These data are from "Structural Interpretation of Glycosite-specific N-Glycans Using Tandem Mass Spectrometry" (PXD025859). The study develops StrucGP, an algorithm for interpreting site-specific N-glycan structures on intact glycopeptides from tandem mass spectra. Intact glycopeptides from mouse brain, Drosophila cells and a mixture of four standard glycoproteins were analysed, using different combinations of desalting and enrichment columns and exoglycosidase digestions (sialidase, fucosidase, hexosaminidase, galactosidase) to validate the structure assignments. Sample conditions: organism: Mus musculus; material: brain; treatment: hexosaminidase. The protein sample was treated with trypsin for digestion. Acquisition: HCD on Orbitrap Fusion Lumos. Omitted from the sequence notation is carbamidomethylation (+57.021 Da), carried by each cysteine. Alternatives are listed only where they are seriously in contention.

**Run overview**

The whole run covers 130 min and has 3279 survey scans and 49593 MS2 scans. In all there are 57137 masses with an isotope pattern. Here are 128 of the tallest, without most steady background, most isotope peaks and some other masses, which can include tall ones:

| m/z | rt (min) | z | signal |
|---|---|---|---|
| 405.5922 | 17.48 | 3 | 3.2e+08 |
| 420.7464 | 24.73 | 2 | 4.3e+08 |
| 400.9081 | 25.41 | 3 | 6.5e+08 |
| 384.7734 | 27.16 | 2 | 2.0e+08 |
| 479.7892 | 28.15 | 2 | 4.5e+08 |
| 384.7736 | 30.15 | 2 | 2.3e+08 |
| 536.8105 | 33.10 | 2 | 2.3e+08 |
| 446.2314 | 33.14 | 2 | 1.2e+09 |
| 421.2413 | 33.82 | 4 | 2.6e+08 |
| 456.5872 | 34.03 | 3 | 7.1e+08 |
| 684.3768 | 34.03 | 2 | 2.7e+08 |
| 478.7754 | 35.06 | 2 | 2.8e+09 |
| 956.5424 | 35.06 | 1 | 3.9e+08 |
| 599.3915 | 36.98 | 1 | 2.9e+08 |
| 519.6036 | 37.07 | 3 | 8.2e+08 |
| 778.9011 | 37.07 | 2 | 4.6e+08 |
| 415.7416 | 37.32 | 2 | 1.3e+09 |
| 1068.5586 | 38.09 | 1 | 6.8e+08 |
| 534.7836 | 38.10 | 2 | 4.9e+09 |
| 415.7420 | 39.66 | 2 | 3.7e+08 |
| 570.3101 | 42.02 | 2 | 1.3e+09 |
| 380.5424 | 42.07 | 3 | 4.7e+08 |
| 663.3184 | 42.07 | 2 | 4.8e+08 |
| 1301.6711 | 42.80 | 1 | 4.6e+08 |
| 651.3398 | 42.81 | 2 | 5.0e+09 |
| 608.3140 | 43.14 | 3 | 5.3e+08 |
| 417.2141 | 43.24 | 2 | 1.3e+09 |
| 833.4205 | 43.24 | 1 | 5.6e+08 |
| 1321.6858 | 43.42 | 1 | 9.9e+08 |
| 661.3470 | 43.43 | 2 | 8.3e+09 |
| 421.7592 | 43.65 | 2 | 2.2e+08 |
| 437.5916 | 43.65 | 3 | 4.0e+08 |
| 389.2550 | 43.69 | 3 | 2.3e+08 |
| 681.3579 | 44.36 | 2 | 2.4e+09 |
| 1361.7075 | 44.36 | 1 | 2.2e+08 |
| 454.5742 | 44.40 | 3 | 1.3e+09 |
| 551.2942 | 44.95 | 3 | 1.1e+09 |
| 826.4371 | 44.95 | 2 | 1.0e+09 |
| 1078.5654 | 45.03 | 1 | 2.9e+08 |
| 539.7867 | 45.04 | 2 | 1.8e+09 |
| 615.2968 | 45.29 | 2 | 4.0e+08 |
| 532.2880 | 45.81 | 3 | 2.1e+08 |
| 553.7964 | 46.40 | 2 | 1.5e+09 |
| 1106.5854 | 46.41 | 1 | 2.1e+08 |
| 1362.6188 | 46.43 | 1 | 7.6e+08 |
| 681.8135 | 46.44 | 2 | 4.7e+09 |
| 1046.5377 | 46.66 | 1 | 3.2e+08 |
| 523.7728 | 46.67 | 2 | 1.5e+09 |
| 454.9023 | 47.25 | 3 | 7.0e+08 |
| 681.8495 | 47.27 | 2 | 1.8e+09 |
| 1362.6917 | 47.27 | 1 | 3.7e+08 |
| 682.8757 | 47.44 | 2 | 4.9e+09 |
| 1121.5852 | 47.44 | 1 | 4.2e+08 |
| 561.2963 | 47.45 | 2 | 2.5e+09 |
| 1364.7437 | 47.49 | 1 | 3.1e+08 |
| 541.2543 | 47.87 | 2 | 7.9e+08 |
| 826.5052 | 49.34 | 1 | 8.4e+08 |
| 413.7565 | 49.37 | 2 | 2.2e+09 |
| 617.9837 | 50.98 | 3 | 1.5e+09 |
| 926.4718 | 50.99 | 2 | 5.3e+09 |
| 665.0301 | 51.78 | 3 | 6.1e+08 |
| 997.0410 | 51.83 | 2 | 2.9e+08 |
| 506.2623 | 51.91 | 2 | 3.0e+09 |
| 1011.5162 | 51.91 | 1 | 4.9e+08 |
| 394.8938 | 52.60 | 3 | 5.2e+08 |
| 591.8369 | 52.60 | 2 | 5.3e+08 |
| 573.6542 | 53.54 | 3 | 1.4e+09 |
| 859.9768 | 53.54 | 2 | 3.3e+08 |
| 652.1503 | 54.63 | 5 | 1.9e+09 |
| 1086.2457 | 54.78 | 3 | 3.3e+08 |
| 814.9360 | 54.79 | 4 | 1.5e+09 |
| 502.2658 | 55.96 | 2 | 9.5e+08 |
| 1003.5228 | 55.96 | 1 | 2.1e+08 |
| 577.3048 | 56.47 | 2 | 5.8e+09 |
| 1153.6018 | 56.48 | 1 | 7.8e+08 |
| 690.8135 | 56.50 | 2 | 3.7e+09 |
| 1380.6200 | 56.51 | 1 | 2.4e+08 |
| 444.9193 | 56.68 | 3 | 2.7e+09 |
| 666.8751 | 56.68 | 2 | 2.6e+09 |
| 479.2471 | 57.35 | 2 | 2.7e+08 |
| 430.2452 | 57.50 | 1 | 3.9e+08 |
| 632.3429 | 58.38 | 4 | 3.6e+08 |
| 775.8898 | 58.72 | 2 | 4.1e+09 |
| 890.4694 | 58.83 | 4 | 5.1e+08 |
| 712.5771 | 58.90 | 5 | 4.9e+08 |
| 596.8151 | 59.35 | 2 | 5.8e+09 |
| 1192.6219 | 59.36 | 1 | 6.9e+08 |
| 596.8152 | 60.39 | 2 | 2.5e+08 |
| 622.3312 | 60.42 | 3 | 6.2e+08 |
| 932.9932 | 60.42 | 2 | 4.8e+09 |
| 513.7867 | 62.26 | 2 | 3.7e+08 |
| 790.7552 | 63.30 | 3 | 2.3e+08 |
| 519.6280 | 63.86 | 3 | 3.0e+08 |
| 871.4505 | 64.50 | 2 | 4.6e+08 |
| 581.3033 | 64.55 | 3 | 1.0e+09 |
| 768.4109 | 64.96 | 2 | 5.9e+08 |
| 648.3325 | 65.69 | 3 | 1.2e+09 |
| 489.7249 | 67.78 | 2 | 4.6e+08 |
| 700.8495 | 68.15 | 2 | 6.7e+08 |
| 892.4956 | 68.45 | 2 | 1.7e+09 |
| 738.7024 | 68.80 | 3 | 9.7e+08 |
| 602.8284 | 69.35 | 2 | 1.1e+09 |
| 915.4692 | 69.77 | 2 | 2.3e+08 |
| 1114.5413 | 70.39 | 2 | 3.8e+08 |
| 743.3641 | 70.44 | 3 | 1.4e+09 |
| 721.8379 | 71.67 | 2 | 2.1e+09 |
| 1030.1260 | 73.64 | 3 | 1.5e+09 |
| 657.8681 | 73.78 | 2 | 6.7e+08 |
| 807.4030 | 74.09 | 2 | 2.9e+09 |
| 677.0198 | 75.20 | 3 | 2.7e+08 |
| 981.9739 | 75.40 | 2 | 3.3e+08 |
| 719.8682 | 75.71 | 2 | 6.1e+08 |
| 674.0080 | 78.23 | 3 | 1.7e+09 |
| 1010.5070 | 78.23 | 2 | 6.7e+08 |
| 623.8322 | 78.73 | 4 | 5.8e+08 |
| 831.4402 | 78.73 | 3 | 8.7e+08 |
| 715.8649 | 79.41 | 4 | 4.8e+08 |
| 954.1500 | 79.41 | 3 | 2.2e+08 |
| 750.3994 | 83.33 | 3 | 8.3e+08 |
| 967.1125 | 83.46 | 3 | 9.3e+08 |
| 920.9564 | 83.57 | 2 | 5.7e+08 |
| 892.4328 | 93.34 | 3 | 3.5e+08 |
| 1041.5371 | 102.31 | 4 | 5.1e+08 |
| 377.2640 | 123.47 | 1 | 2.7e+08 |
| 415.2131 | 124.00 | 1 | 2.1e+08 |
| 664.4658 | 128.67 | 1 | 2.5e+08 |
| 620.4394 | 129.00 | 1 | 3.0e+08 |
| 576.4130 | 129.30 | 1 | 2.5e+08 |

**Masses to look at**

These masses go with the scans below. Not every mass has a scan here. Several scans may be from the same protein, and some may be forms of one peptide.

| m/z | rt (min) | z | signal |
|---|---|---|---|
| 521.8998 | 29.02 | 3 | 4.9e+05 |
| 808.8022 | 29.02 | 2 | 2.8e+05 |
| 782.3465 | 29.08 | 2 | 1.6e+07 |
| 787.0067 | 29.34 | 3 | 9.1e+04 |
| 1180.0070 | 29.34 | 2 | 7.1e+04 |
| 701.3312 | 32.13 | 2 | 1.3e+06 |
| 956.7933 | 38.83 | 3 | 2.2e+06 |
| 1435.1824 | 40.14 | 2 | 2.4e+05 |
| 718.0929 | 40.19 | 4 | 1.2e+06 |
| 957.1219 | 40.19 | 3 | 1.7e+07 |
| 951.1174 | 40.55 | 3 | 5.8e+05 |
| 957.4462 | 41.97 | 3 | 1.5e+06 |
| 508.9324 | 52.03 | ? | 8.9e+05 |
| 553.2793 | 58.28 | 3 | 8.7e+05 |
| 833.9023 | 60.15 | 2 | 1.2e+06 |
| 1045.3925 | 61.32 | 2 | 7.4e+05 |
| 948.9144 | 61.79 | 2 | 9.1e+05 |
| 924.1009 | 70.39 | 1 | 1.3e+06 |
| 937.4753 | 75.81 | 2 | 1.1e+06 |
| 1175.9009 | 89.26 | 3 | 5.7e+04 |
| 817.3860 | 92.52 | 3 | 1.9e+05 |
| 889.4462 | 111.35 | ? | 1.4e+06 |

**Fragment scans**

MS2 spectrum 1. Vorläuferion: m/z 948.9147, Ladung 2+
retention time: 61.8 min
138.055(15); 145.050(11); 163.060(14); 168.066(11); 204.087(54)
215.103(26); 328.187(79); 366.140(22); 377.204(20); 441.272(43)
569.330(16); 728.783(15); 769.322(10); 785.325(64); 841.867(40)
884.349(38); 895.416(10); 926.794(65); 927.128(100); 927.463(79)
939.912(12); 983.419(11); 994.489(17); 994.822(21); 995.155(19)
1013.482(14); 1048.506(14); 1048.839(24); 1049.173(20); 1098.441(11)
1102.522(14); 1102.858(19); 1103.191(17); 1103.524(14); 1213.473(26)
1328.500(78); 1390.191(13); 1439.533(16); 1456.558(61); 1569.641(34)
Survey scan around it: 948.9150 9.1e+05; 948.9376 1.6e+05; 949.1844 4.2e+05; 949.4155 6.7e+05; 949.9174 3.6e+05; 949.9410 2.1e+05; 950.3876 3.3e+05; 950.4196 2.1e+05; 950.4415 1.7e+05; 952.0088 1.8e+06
Peaks accounted for: {"y3 +TEK": 377.20, "y6 +CTM": 769.32, "y7 +D": 884.35, "y8 +V": 983.42, "y9 +D": 1098.44, "y10 +D": 1213.47, "y11 +D": 1328.50, "y12 +Q": 1456.56, "y12(2+)": 728.78, "y13 +L": 1569.64, "y13(2+)": 785.33, "y14(2+) +I": 841.87, "b2 +DV": 215.10, "b3 +I": 328.19, "b4 +L": 441.27, "b5 +Q": 569.33, "b9": 1013.48, "y12-17": 1439.53, "p-18(2+)": 939.91}
Peptide call: DVILQDDDVDCTMTEK
Reliability: almost certain, 99%
Source protein: Protein kinase C epsilon type (Prkce, P16054)

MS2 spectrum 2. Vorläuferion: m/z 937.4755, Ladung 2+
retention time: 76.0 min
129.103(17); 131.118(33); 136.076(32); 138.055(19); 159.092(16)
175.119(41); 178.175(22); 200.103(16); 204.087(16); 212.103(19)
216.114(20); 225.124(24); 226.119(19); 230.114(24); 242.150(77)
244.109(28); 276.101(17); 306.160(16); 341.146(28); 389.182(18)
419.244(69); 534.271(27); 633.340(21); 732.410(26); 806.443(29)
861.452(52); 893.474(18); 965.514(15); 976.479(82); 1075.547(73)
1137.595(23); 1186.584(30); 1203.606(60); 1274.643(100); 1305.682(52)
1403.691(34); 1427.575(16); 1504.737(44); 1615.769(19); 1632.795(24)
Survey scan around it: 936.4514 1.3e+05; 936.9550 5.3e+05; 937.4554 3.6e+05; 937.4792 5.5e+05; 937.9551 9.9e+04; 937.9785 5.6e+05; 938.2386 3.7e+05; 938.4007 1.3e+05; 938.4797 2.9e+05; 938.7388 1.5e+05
Peaks accounted for: {"y1 +R": 175.12, "y2 +M": 306.16, "y3 +I": 419.24, "y4 +D": 534.27, "y5 +V": 633.34, "y6 +V": 732.41, "y7 +E": 861.45, "y8 +D": 976.48, "y9 +V": 1075.55, "y10 +Q": 1203.61, "y11 +A": 1274.64, "y12 +Q(+0.98)": 1403.69, "y13 +T": 1504.74, "y14 +Q": 1632.80, "b2 +LQ": 242.15, "y10-17": 1186.58, "y14-17": 1615.77, "b2-17": 225.12, "int. AQ": 200.10, "int. QT-18": 212.10, "int. QT": 230.11}
Peptide call: LQQTQ(+0.98)AQVDEVVDIMR
Reliability: almost certain, 99%
Source protein: Vesicle-associated membrane protein 2 (Vamp2, P63044)

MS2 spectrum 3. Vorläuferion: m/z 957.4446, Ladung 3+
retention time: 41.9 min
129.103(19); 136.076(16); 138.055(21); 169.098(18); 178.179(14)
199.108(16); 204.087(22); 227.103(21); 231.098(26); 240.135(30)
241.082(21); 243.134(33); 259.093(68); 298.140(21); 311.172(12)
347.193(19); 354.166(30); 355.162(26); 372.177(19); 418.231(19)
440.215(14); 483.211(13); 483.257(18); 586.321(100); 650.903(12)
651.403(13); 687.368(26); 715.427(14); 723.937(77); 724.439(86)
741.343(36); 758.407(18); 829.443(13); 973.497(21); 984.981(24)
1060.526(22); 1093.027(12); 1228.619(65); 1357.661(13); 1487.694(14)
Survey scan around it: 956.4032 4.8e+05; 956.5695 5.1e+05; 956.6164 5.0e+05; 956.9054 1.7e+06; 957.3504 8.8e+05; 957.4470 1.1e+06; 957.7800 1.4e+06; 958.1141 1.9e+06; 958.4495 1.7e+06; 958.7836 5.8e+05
Peaks accounted for: {"y3 +AEK": 347.19, "y4 +A": 418.23, "y6 +PA": 586.32, "y7 +T": 687.37, "y8 +A": 758.41, "y9 +A": 829.44, "y11 +GS": 973.50, "y12 +S": 1060.53, "y14 +PA": 1228.62, "y15 +E": 1357.66, "y21(2+)": 984.98, "b2 +EE": 259.09, "b3 +L": 372.18, "y1-18": 129.10, "b2-18": 241.08, "b3-18": 354.17, "b4-18": 483.21, "a2": 231.10, "int. AP": 169.10, "int. TP": 199.11, "int. EP": 227.10, "int. APA": 240.14, "int. EL": 243.13, "int. EPA": 298.14, "int. APAA": 311.17, "int. PAAD": 355.16, "int. PAAAE": 440.22, "int. PAADK": 483.26}
Peptide call: EELQ(+0.98)AN(+0.98)GSAPAADKEEPASGSAATPAAAEK
Reliability: more likely than not, 80%
Could also be: anything else (less likely, 20%)
Source protein: Myristoylated alanine-rich C-kinase substrate (Marcks, P26645), if the peptide is right

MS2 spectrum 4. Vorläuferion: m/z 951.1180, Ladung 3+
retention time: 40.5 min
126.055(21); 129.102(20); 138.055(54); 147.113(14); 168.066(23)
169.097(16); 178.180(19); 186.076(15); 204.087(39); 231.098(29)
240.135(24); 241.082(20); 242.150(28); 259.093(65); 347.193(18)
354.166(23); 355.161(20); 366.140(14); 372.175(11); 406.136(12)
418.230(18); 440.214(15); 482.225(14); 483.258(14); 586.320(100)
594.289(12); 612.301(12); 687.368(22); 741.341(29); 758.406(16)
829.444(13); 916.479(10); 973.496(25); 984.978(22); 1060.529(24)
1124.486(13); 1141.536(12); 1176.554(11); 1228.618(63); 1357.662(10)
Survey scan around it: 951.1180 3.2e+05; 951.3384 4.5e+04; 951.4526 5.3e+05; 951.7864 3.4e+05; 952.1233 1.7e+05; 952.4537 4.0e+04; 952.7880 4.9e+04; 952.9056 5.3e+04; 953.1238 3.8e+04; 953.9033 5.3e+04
Peaks accounted for: {"y1 +K": 147.11, "y3 +AE": 347.19, "y4 +A": 418.23, "y6 +PA": 586.32, "y7 +T": 687.37, "y8 +A": 758.41, "y9 +A": 829.44, "y10 +S": 916.48, "y11 +G": 973.50, "y12 +S": 1060.53, "y14 +PA": 1228.62, "y15 +E": 1357.66, "y21(2+)": 984.98, "y26(2+)": 1176.55, "b2 +EE": 259.09, "b3 +L": 372.18, "y1-18": 129.10, "b2-18": 241.08, "b3-18": 354.17, "b4-18": 482.23, "a2": 231.10, "int. AP": 169.10, "int. APA": 240.14, "int. LQ": 242.15, "int. PAAD": 355.16, "int. PAAAE": 440.21, "int. PAADK": 483.26, "int. PAADKE": 612.30}
Peptide call: EELQAN(-17.03)GSAPAADKEEPASGSAATPAAAEK
Reliability: more likely than not, 70%
Could also be: anything else (less likely, 30%)
Source protein: Myristoylated alanine-rich C-kinase substrate (Marcks, P26645), if the peptide is right

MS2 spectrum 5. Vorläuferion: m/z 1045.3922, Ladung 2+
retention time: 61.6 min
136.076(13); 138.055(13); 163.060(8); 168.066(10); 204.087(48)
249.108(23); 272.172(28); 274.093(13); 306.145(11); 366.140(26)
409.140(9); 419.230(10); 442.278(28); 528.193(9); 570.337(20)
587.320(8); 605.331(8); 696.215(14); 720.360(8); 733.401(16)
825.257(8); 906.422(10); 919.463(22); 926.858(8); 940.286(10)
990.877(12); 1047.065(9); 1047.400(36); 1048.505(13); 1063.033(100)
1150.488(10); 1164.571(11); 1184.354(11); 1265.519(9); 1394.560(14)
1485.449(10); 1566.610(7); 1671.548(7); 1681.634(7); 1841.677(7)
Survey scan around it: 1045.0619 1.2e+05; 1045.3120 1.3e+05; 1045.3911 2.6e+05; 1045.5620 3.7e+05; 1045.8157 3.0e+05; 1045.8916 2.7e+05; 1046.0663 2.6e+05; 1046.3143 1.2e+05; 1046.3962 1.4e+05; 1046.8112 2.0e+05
Peaks accounted for: {"y2 +TE": 249.11, "y3 +C": 409.14, "y6 +GDD": 696.22, "y7 +E": 825.26, "y8 +D": 940.29, "y10 +DE": 1184.35, "y13 +DGE": 1485.45, "y15 +SV": 1671.55, "b3 +YAA": 306.15, "b4 +L": 419.23, "b6 +SV": 605.33, "b7 +D": 720.36, "b9 +GE": 906.42, "b11 +DE": 1150.49, "b12 +D": 1265.52, "b13 +E": 1394.56, "b15 +GD": 1566.61, "b16 +D": 1681.63, "b17 +C": 1841.68, "b6-18": 587.32, "imm Y": 136.08}
Peptide call: YAALSVDGEDEDEGDDCTE
Reliability: almost certain, 99%
Source protein: Eukaryotic translation initiation factor 4B (Eif4b, Q8BGD9)

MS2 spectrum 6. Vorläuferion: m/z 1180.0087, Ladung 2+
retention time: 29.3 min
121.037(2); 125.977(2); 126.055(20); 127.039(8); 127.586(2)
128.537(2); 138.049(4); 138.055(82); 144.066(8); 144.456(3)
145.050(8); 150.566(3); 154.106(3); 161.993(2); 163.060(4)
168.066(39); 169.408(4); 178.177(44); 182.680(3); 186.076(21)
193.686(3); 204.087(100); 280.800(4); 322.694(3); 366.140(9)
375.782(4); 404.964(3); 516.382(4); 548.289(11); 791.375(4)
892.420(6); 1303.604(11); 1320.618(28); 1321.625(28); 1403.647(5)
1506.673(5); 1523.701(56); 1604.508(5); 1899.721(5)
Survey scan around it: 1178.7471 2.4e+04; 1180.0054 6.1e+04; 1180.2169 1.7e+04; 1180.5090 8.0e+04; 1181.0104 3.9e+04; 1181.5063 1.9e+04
Peaks accounted for: {"y5": 548.29, "y7 +NE": 791.38, "y8 +T": 892.42, "HexNAc fragment": 138.06, "HexNAc fragment": 144.07, "HexNAc-2H2O": 168.07, "HexNAc-H2O": 186.08, "HexNAc": 204.09, "HexHexNAc": 366.14, "Y0": 1320.62, "Y1": 1523.70, "Y0+i": 1321.63}
Peptide call: INNSTNEGMNVK with an N-glycan of about 1038 Da, composition not settled
Reliability: highly likely, 90%
Source protein: Glutamate receptor ionotropic, NMDA 2A (Grin2a, P35436)

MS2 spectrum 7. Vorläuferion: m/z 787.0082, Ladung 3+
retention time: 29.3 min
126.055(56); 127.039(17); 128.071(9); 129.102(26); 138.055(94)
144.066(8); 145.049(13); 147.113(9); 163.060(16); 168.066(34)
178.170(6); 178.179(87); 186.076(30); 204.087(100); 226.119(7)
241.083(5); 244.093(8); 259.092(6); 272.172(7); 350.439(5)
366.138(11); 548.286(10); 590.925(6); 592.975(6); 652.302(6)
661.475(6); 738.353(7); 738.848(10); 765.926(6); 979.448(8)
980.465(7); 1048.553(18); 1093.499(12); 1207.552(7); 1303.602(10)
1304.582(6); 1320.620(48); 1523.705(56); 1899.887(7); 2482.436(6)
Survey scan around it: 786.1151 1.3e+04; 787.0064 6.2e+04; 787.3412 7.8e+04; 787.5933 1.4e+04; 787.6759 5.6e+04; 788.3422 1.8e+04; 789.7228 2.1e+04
Peaks accounted for: {"y1 +K": 147.11, "y5": 548.29, "y9": 979.45, "y10 +N": 1093.50, "y11 +N": 1207.55, "y1-18": 129.10, "HexNAc fragment": 138.06, "HexNAc fragment": 144.07, "HexNAc-2H2O": 168.07, "HexNAc-H2O": 186.08, "HexNAc": 204.09, "HexHexNAc": 366.14, "Y0": 1320.62, "Y1": 1523.71, "int. NE": 244.09}
Peptide call: INNSTNEGMNVK, glycosylated (about 1038 Da of glycan, composition uncertain)
Reliability: highly likely, 90%
Source protein: Glutamate receptor ionotropic, NMDA 2A (Grin2a, P35436)

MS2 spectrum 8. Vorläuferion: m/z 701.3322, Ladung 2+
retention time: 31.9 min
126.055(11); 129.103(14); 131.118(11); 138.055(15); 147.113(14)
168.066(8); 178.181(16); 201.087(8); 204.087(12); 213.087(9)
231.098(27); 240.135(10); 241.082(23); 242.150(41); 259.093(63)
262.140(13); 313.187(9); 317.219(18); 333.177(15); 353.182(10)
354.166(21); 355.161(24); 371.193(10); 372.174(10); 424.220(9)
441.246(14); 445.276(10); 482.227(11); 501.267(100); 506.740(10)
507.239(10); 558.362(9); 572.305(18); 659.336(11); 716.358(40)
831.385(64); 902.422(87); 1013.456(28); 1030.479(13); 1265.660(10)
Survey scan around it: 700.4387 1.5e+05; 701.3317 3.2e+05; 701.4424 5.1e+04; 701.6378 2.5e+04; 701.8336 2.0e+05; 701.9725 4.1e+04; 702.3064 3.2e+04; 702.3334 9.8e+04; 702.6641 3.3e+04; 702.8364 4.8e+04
Peaks accounted for: {"y1 +K": 147.11, "y2 +D": 262.14, "y3 +A": 333.18, "y5 +PA": 501.27, "y6 +A": 572.31, "y7 +S": 659.34, "y8 +G": 716.36, "y9 +N(+0.98)": 831.39, "y10 +A": 902.42, "y11 +Q": 1030.48, "b2 +EE": 259.09, "b3 +L": 372.17, "y1-18": 129.10, "y11-17": 1013.46, "y11-18(2+)": 506.74, "b2-18": 241.08, "b3-18": 354.17, "b4-18": 482.23, "a2": 231.10, "int. APA": 240.14, "int. LQ": 242.15, "int. LQA": 313.19, "int. ELQ-18": 353.18, "int. PAAD": 355.16, "int. ELQ": 371.19, "y11-18(2+)+i": 507.24}
Peptide call: EELQAN(+0.98)GSAPAADK
Reliability: almost certain, 99%
Source protein: Myristoylated alanine-rich C-kinase substrate (Marcks, P26645)

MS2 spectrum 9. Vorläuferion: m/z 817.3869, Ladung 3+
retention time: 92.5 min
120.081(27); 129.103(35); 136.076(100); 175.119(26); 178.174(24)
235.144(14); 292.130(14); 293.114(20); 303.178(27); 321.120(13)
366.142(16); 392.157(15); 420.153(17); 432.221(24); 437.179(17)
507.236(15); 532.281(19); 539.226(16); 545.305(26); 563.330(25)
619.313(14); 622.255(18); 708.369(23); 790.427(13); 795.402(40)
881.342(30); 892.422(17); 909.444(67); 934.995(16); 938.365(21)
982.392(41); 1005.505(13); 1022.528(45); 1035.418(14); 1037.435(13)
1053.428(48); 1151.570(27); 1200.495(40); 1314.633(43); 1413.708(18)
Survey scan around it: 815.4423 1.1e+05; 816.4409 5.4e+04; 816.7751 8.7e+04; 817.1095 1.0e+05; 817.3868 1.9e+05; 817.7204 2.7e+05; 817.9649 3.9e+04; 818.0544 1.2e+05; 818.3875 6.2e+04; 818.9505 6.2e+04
Peaks accounted for: {"y1 +R": 175.12, "y2 +Q": 303.18, "y3 +E": 432.22, "y4 +I": 545.31, "y5 +Y": 708.37, "y6 +S": 795.40, "y7 +N": 909.44, "y8 +L": 1022.53, "y9 +E": 1151.57, "y10 +Y": 1314.63, "y11 +V": 1413.71, "b2 +YQ": 292.13, "b7": 881.34, "b8 +G": 938.37, "b9 +V": 1037.44, "y7-17": 892.42, "y8-17": 1005.51, "int. YE": 293.11, "imm Y": 136.08}
Peptide call: YQDTNMQGVVYELNSYIEQR
Reliability: almost certain, 99%
Source protein: cAMP and cAMP-inhibited cGMP 3',5'-cyclic phosphodiesterase 10A (Pde10a, Q8CA95)

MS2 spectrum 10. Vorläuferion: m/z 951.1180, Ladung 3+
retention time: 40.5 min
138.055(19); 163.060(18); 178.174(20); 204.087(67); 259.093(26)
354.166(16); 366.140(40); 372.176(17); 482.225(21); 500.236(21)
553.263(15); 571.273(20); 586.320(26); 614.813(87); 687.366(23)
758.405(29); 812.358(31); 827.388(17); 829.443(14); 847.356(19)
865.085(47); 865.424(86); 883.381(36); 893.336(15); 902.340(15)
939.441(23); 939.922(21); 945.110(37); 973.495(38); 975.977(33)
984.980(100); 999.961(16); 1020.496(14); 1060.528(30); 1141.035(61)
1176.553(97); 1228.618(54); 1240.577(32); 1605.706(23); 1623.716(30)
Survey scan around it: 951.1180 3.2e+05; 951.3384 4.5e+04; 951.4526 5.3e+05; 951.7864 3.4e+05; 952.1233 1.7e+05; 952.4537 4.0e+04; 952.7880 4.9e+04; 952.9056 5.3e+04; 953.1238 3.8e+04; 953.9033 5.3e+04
Peaks accounted for: {"y6": 586.32, "y7 +T": 687.37, "y8 +A": 758.41, "y9 +A": 829.44, "y11 +GS": 973.50, "y12 +S": 1060.53, "y14 +PA": 1228.62, "y14(2+)": 614.81, "y18(2+)": 865.42, "y21(2+) +PAA": 984.98, "y22(2+) +A": 1020.50, "y25(2+) +N(-17.03)GS": 1141.04, "y26(2+) +A": 1176.55, "y27(2+) +Q": 1240.58, "y27(3+)": 827.39, "y28(3+) +L": 865.09, "b2 +EE": 259.09, "b3 +L": 372.18, "b4 +Q": 500.24, "b5 +A": 571.27, "b9": 883.38, "b16": 1623.72, "b19(2+) +PAS": 939.92, "y21-18(2+)": 975.98, "b3-18": 354.17, "b4-18": 482.23, "b5-18": 553.26, "b16-18": 1605.71, "p-18(3+)": 945.11}
Peptide call: EELQAN(-17.03)GSAPAADKEEPASGSAATPAAAEK
Reliability: about even, 40%
Could also be: anything else (about even, 60%)
Source protein: Myristoylated alanine-rich C-kinase substrate (Marcks, P26645), if the peptide is right

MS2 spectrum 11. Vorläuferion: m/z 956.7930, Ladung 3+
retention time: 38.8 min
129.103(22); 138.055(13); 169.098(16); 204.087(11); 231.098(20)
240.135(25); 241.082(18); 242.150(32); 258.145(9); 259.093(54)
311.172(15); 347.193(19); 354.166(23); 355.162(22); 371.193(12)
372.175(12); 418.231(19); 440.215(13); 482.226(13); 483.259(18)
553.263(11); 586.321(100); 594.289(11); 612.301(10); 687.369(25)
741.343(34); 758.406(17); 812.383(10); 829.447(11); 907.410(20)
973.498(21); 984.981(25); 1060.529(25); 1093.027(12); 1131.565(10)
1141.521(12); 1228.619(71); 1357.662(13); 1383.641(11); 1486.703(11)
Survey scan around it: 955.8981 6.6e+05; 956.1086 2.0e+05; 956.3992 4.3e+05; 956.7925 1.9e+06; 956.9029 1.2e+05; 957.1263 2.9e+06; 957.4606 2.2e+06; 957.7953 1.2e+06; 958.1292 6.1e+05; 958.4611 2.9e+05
Peaks accounted for: {"y3 +AEK": 347.19, "y4 +A": 418.23, "y6 +PA": 586.32, "y7 +T": 687.37, "y8 +A": 758.41, "y9 +A": 829.45, "y11 +GS": 973.50, "y12 +S": 1060.53, "y13 +A": 1131.57, "y14 +P": 1228.62, "y15 +E": 1357.66, "y16 +E": 1486.70, "y21(2+)": 984.98, "b2 +EE": 259.09, "b3 +L": 372.18, "y1-18": 129.10, "y2-18": 258.15, "y8-17(2+)": 371.19, "b2-18": 241.08, "b3-18": 354.17, "b4-18": 482.23, "b5-18": 553.26, "a2": 231.10, "int. AP": 169.10, "int. APA": 240.14, "int. LQ": 242.15, "int. APAA": 311.17, "int. PAAD": 355.16, "int. PAAAE": 440.22, "int. PAADK": 483.26, "int. PAADKE": 612.30}
Peptide call: EELQANGSAPAADKEEPASGSAATPAAAEK
Reliability: almost certain, 99%
Source protein: Myristoylated alanine-rich C-kinase substrate (Marcks, P26645)

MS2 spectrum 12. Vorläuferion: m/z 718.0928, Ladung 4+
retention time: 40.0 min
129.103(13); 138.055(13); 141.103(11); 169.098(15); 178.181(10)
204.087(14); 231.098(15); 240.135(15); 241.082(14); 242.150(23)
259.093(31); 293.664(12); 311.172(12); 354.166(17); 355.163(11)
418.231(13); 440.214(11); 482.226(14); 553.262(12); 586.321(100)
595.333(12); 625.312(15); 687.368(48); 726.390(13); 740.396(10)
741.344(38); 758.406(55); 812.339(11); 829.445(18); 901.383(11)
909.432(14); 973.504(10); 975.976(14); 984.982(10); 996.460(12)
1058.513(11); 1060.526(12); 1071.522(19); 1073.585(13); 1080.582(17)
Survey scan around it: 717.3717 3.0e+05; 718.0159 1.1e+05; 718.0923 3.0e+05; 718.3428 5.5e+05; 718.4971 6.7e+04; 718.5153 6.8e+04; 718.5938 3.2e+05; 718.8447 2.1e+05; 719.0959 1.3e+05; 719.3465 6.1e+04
Compared with scan 11, the neutral mass is about 0.98 Da heavier. The peaks in common include that scan's y4, y6, y7, y8, y9, y11, y12 and y21(2+).
Peaks accounted for: {"y4": 418.23, "y6 +PA": 586.32, "y6(2+)": 293.66, "y7 +T": 687.37, "y8 +A": 758.41, "y9 +A": 829.45, "y11 +GS": 973.50, "y12 +S": 1060.53, "y21(2+)": 984.98, "b2 +EE": 259.09, "b9": 901.38, "y1-18": 129.10, "y8-18": 740.40, "y21-18(2+)": 975.98, "b2-18": 241.08, "b3-18": 354.17, "b4-18": 482.23, "b5-18": 553.26, "b8-18": 812.34, "a2": 231.10, "int. AP-28": 141.10, "int. AP": 169.10, "int. APA": 240.14, "int. LQ": 242.15, "int. APAA": 311.17, "int. PAAD": 355.16, "int. PAAAE": 440.21}
Peptide call: EELQAN(+0.98)GSAPAADKEEPASGSAATPAAAEK
Reliability: highly likely, 85%
Could also be: anything else (less likely, 15%)
Source protein: Myristoylated alanine-rich C-kinase substrate (Marcks, P26645)

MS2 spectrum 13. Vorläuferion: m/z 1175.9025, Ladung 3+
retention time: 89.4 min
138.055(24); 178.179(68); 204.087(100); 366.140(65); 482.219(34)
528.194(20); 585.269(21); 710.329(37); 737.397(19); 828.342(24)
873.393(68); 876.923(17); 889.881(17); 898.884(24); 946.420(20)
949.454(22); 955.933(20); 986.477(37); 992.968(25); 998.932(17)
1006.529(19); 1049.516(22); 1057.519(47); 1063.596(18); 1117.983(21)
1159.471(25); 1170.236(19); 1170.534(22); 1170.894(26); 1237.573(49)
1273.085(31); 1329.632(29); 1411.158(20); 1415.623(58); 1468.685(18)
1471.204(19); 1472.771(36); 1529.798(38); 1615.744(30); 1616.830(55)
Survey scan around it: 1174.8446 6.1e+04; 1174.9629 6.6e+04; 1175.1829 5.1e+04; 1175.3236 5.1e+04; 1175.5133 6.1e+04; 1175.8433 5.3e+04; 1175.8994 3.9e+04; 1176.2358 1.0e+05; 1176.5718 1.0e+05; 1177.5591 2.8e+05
Peaks accounted for: no assignments
Peptide call: unknown

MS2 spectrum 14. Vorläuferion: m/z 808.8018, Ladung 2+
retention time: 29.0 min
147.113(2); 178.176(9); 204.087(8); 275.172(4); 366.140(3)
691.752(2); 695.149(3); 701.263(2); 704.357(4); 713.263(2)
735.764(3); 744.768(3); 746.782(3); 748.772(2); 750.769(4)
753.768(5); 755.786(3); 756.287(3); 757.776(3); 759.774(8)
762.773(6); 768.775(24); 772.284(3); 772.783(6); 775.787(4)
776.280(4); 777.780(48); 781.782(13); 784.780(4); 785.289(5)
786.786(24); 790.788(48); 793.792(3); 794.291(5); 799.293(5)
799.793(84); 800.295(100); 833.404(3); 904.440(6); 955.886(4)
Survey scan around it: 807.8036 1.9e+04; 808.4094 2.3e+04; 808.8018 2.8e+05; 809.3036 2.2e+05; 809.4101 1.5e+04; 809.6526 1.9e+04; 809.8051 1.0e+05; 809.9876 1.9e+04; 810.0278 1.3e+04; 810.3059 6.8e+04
Peaks accounted for: {"y1 +K": 147.11, "y3 +GA": 275.17, "y8": 704.36, "y9 +E": 833.40, "y10 +A": 904.44, "y15-18(2+)": 691.75, "y16-17(2+)": 735.76, "b7-18": 695.15, "p-18(2+)": 799.79, "p-18(2+)+i": 800.30}
Peptide call: ESGEGAEAEGATAEGAK + an iron(III) ion in place of three protons (+52.911 Da) (site open)
Reliability: about even, 40%
Could also be: anything else (about even, 60%)
Source protein: Myristoylated alanine-rich C-kinase substrate (Marcks, P26645), if the peptide is right

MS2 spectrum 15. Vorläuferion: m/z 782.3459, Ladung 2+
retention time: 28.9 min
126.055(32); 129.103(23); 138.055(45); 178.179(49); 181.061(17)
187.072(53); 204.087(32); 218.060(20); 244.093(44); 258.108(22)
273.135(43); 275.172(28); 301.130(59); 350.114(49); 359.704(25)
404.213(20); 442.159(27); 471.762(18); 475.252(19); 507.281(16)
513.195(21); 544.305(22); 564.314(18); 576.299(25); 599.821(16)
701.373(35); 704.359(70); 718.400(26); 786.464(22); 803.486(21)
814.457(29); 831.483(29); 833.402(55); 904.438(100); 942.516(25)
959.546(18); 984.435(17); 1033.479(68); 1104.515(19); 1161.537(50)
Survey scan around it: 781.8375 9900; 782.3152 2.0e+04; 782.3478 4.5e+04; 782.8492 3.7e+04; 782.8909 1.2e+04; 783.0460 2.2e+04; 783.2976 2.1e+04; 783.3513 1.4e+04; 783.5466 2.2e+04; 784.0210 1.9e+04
Peaks accounted for: {"y3 +GAK": 275.17, "y4 +E": 404.21, "y5 +A": 475.25, "y6 +T": 576.30, "y8 +GA": 704.36, "y9 +E": 833.40, "y10 +A": 904.44, "y11 +E": 1033.48, "y12 +A": 1104.52, "y13 +G": 1161.54, "y1-18": 129.10, "b5-18": 442.16, "b6-18": 513.20, "int. GEG": 244.09, "int. EGA": 258.11}
Peptide call: ESGEGAEAEGATAEGAK
Reliability: almost certain, 99%
Source protein: Myristoylated alanine-rich C-kinase substrate (Marcks, P26645)

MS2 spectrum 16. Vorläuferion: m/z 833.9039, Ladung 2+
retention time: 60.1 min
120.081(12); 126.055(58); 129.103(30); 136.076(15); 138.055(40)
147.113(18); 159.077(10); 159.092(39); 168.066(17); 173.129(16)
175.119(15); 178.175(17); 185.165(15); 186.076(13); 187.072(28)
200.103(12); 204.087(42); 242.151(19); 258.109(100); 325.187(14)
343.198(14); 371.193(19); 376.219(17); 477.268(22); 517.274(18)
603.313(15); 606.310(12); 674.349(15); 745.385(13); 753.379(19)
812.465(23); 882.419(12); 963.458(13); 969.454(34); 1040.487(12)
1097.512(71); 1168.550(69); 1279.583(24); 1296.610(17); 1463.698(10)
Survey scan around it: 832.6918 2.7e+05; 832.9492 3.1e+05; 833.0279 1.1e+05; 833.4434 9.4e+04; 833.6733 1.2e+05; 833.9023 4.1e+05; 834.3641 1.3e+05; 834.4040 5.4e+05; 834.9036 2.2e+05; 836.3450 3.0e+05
Peaks accounted for: {"y1 +K": 147.11, "y4 +SAA": 376.22, "y5 +T": 477.27, "y6 +E": 606.31, "y7 +F": 753.38, "y8 +Q(+0.98)": 882.42, "y9 +S": 969.45, "y10 +A": 1040.49, "y11 +G": 1097.51, "y12 +A": 1168.55, "y13 +Q": 1296.61, "b2 +AD": 187.07, "b3 +A": 258.11, "b4 +L": 371.19, "y1-18": 129.10, "y13-17": 1279.58, "y15-17": 1463.70, "a2": 159.08, "a4": 343.20, "int. QA": 200.10, "int. LQ": 242.15, "imm F": 120.08}
Peptide call: ADALQAGASQ(+0.98)FETSAAK
Reliability: almost certain, 99%
Source protein: Vesicle-associated membrane protein 2 (Vamp2, P63044) (or a close relative)

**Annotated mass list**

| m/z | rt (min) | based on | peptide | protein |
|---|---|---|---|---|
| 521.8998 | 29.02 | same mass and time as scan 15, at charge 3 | ESGEGAEAEGATAEGAK | Marcks |
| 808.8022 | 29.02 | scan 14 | ESGEGAEAEGATAEGAK, carrying an iron(III) ion in place of three protons (+52.911 Da) at an undetermined site (only a guess) | Marcks, if the peptide is right |
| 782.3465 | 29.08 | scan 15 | ESGEGAEAEGATAEGAK | Marcks |
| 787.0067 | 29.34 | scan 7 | INNSTNEGMNVK with an N-glycan of about 1038 Da, composition not settled | Grin2a |
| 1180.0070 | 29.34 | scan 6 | INNSTNEGMNVK plus an N-glycan near 1038 Da; its composition is open | Grin2a |
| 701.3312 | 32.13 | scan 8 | EELQAN(+0.98)GSAPAADK | Marcks |
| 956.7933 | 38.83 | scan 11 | EELQANGSAPAADKEEPASGSAATPAAAEK | Marcks |
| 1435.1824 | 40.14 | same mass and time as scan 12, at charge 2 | EELQAN(+0.98)GSAPAADKEEPASGSAATPAAAEK | Marcks |
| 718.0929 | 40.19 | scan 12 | EELQAN(+0.98)GSAPAADKEEPASGSAATPAAAEK | Marcks |
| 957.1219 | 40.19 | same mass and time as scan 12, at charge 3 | EELQAN(+0.98)GSAPAADKEEPASGSAATPAAAEK | Marcks |
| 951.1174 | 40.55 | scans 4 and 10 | EELQAN(-17.03)GSAPAADKEEPASGSAATPAAAEK (uncertain) | Marcks, if the peptide is right |
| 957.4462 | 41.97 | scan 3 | EELQ(+0.98)AN(+0.98)GSAPAADKEEPASGSAATPAAAEK (uncertain) | Marcks, if the peptide is right |
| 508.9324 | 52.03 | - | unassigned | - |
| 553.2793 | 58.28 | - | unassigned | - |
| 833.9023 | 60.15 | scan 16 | ADALQAGASQ(+0.98)FETSAAK | Vamp2 (or a close relative) |
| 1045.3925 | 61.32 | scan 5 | YAALSVDGEDEDEGDDCTE | Eif4b |
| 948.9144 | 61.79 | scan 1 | DVILQDDDVDCTMTEK | Prkce |
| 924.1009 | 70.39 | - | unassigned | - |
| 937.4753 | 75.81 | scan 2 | LQQTQ(+0.98)AQVDEVVDIMR | Vamp2 |
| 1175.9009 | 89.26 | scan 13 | unassigned | - |
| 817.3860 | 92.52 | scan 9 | YQDTNMQGVVYELNSYIEQR | Pde10a |
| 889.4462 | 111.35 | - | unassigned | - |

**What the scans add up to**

- Scans 2 and 16: 2 peptides of Vesicle-associated membrane protein 2 (Vamp2, P63044). These scans cover residues 32-47 and 67-83 of its 116 residues. 1 of the peptides could also come from a close relative.
- Scans 8, 11, 12 and 15: 3 peptides of Myristoylated alanine-rich C-kinase substrate (Marcks, P26645). These scans cover residues 56-85 and 170-186 of its 309 residues. Scans 3, 4, 10 and 14 may belong here too.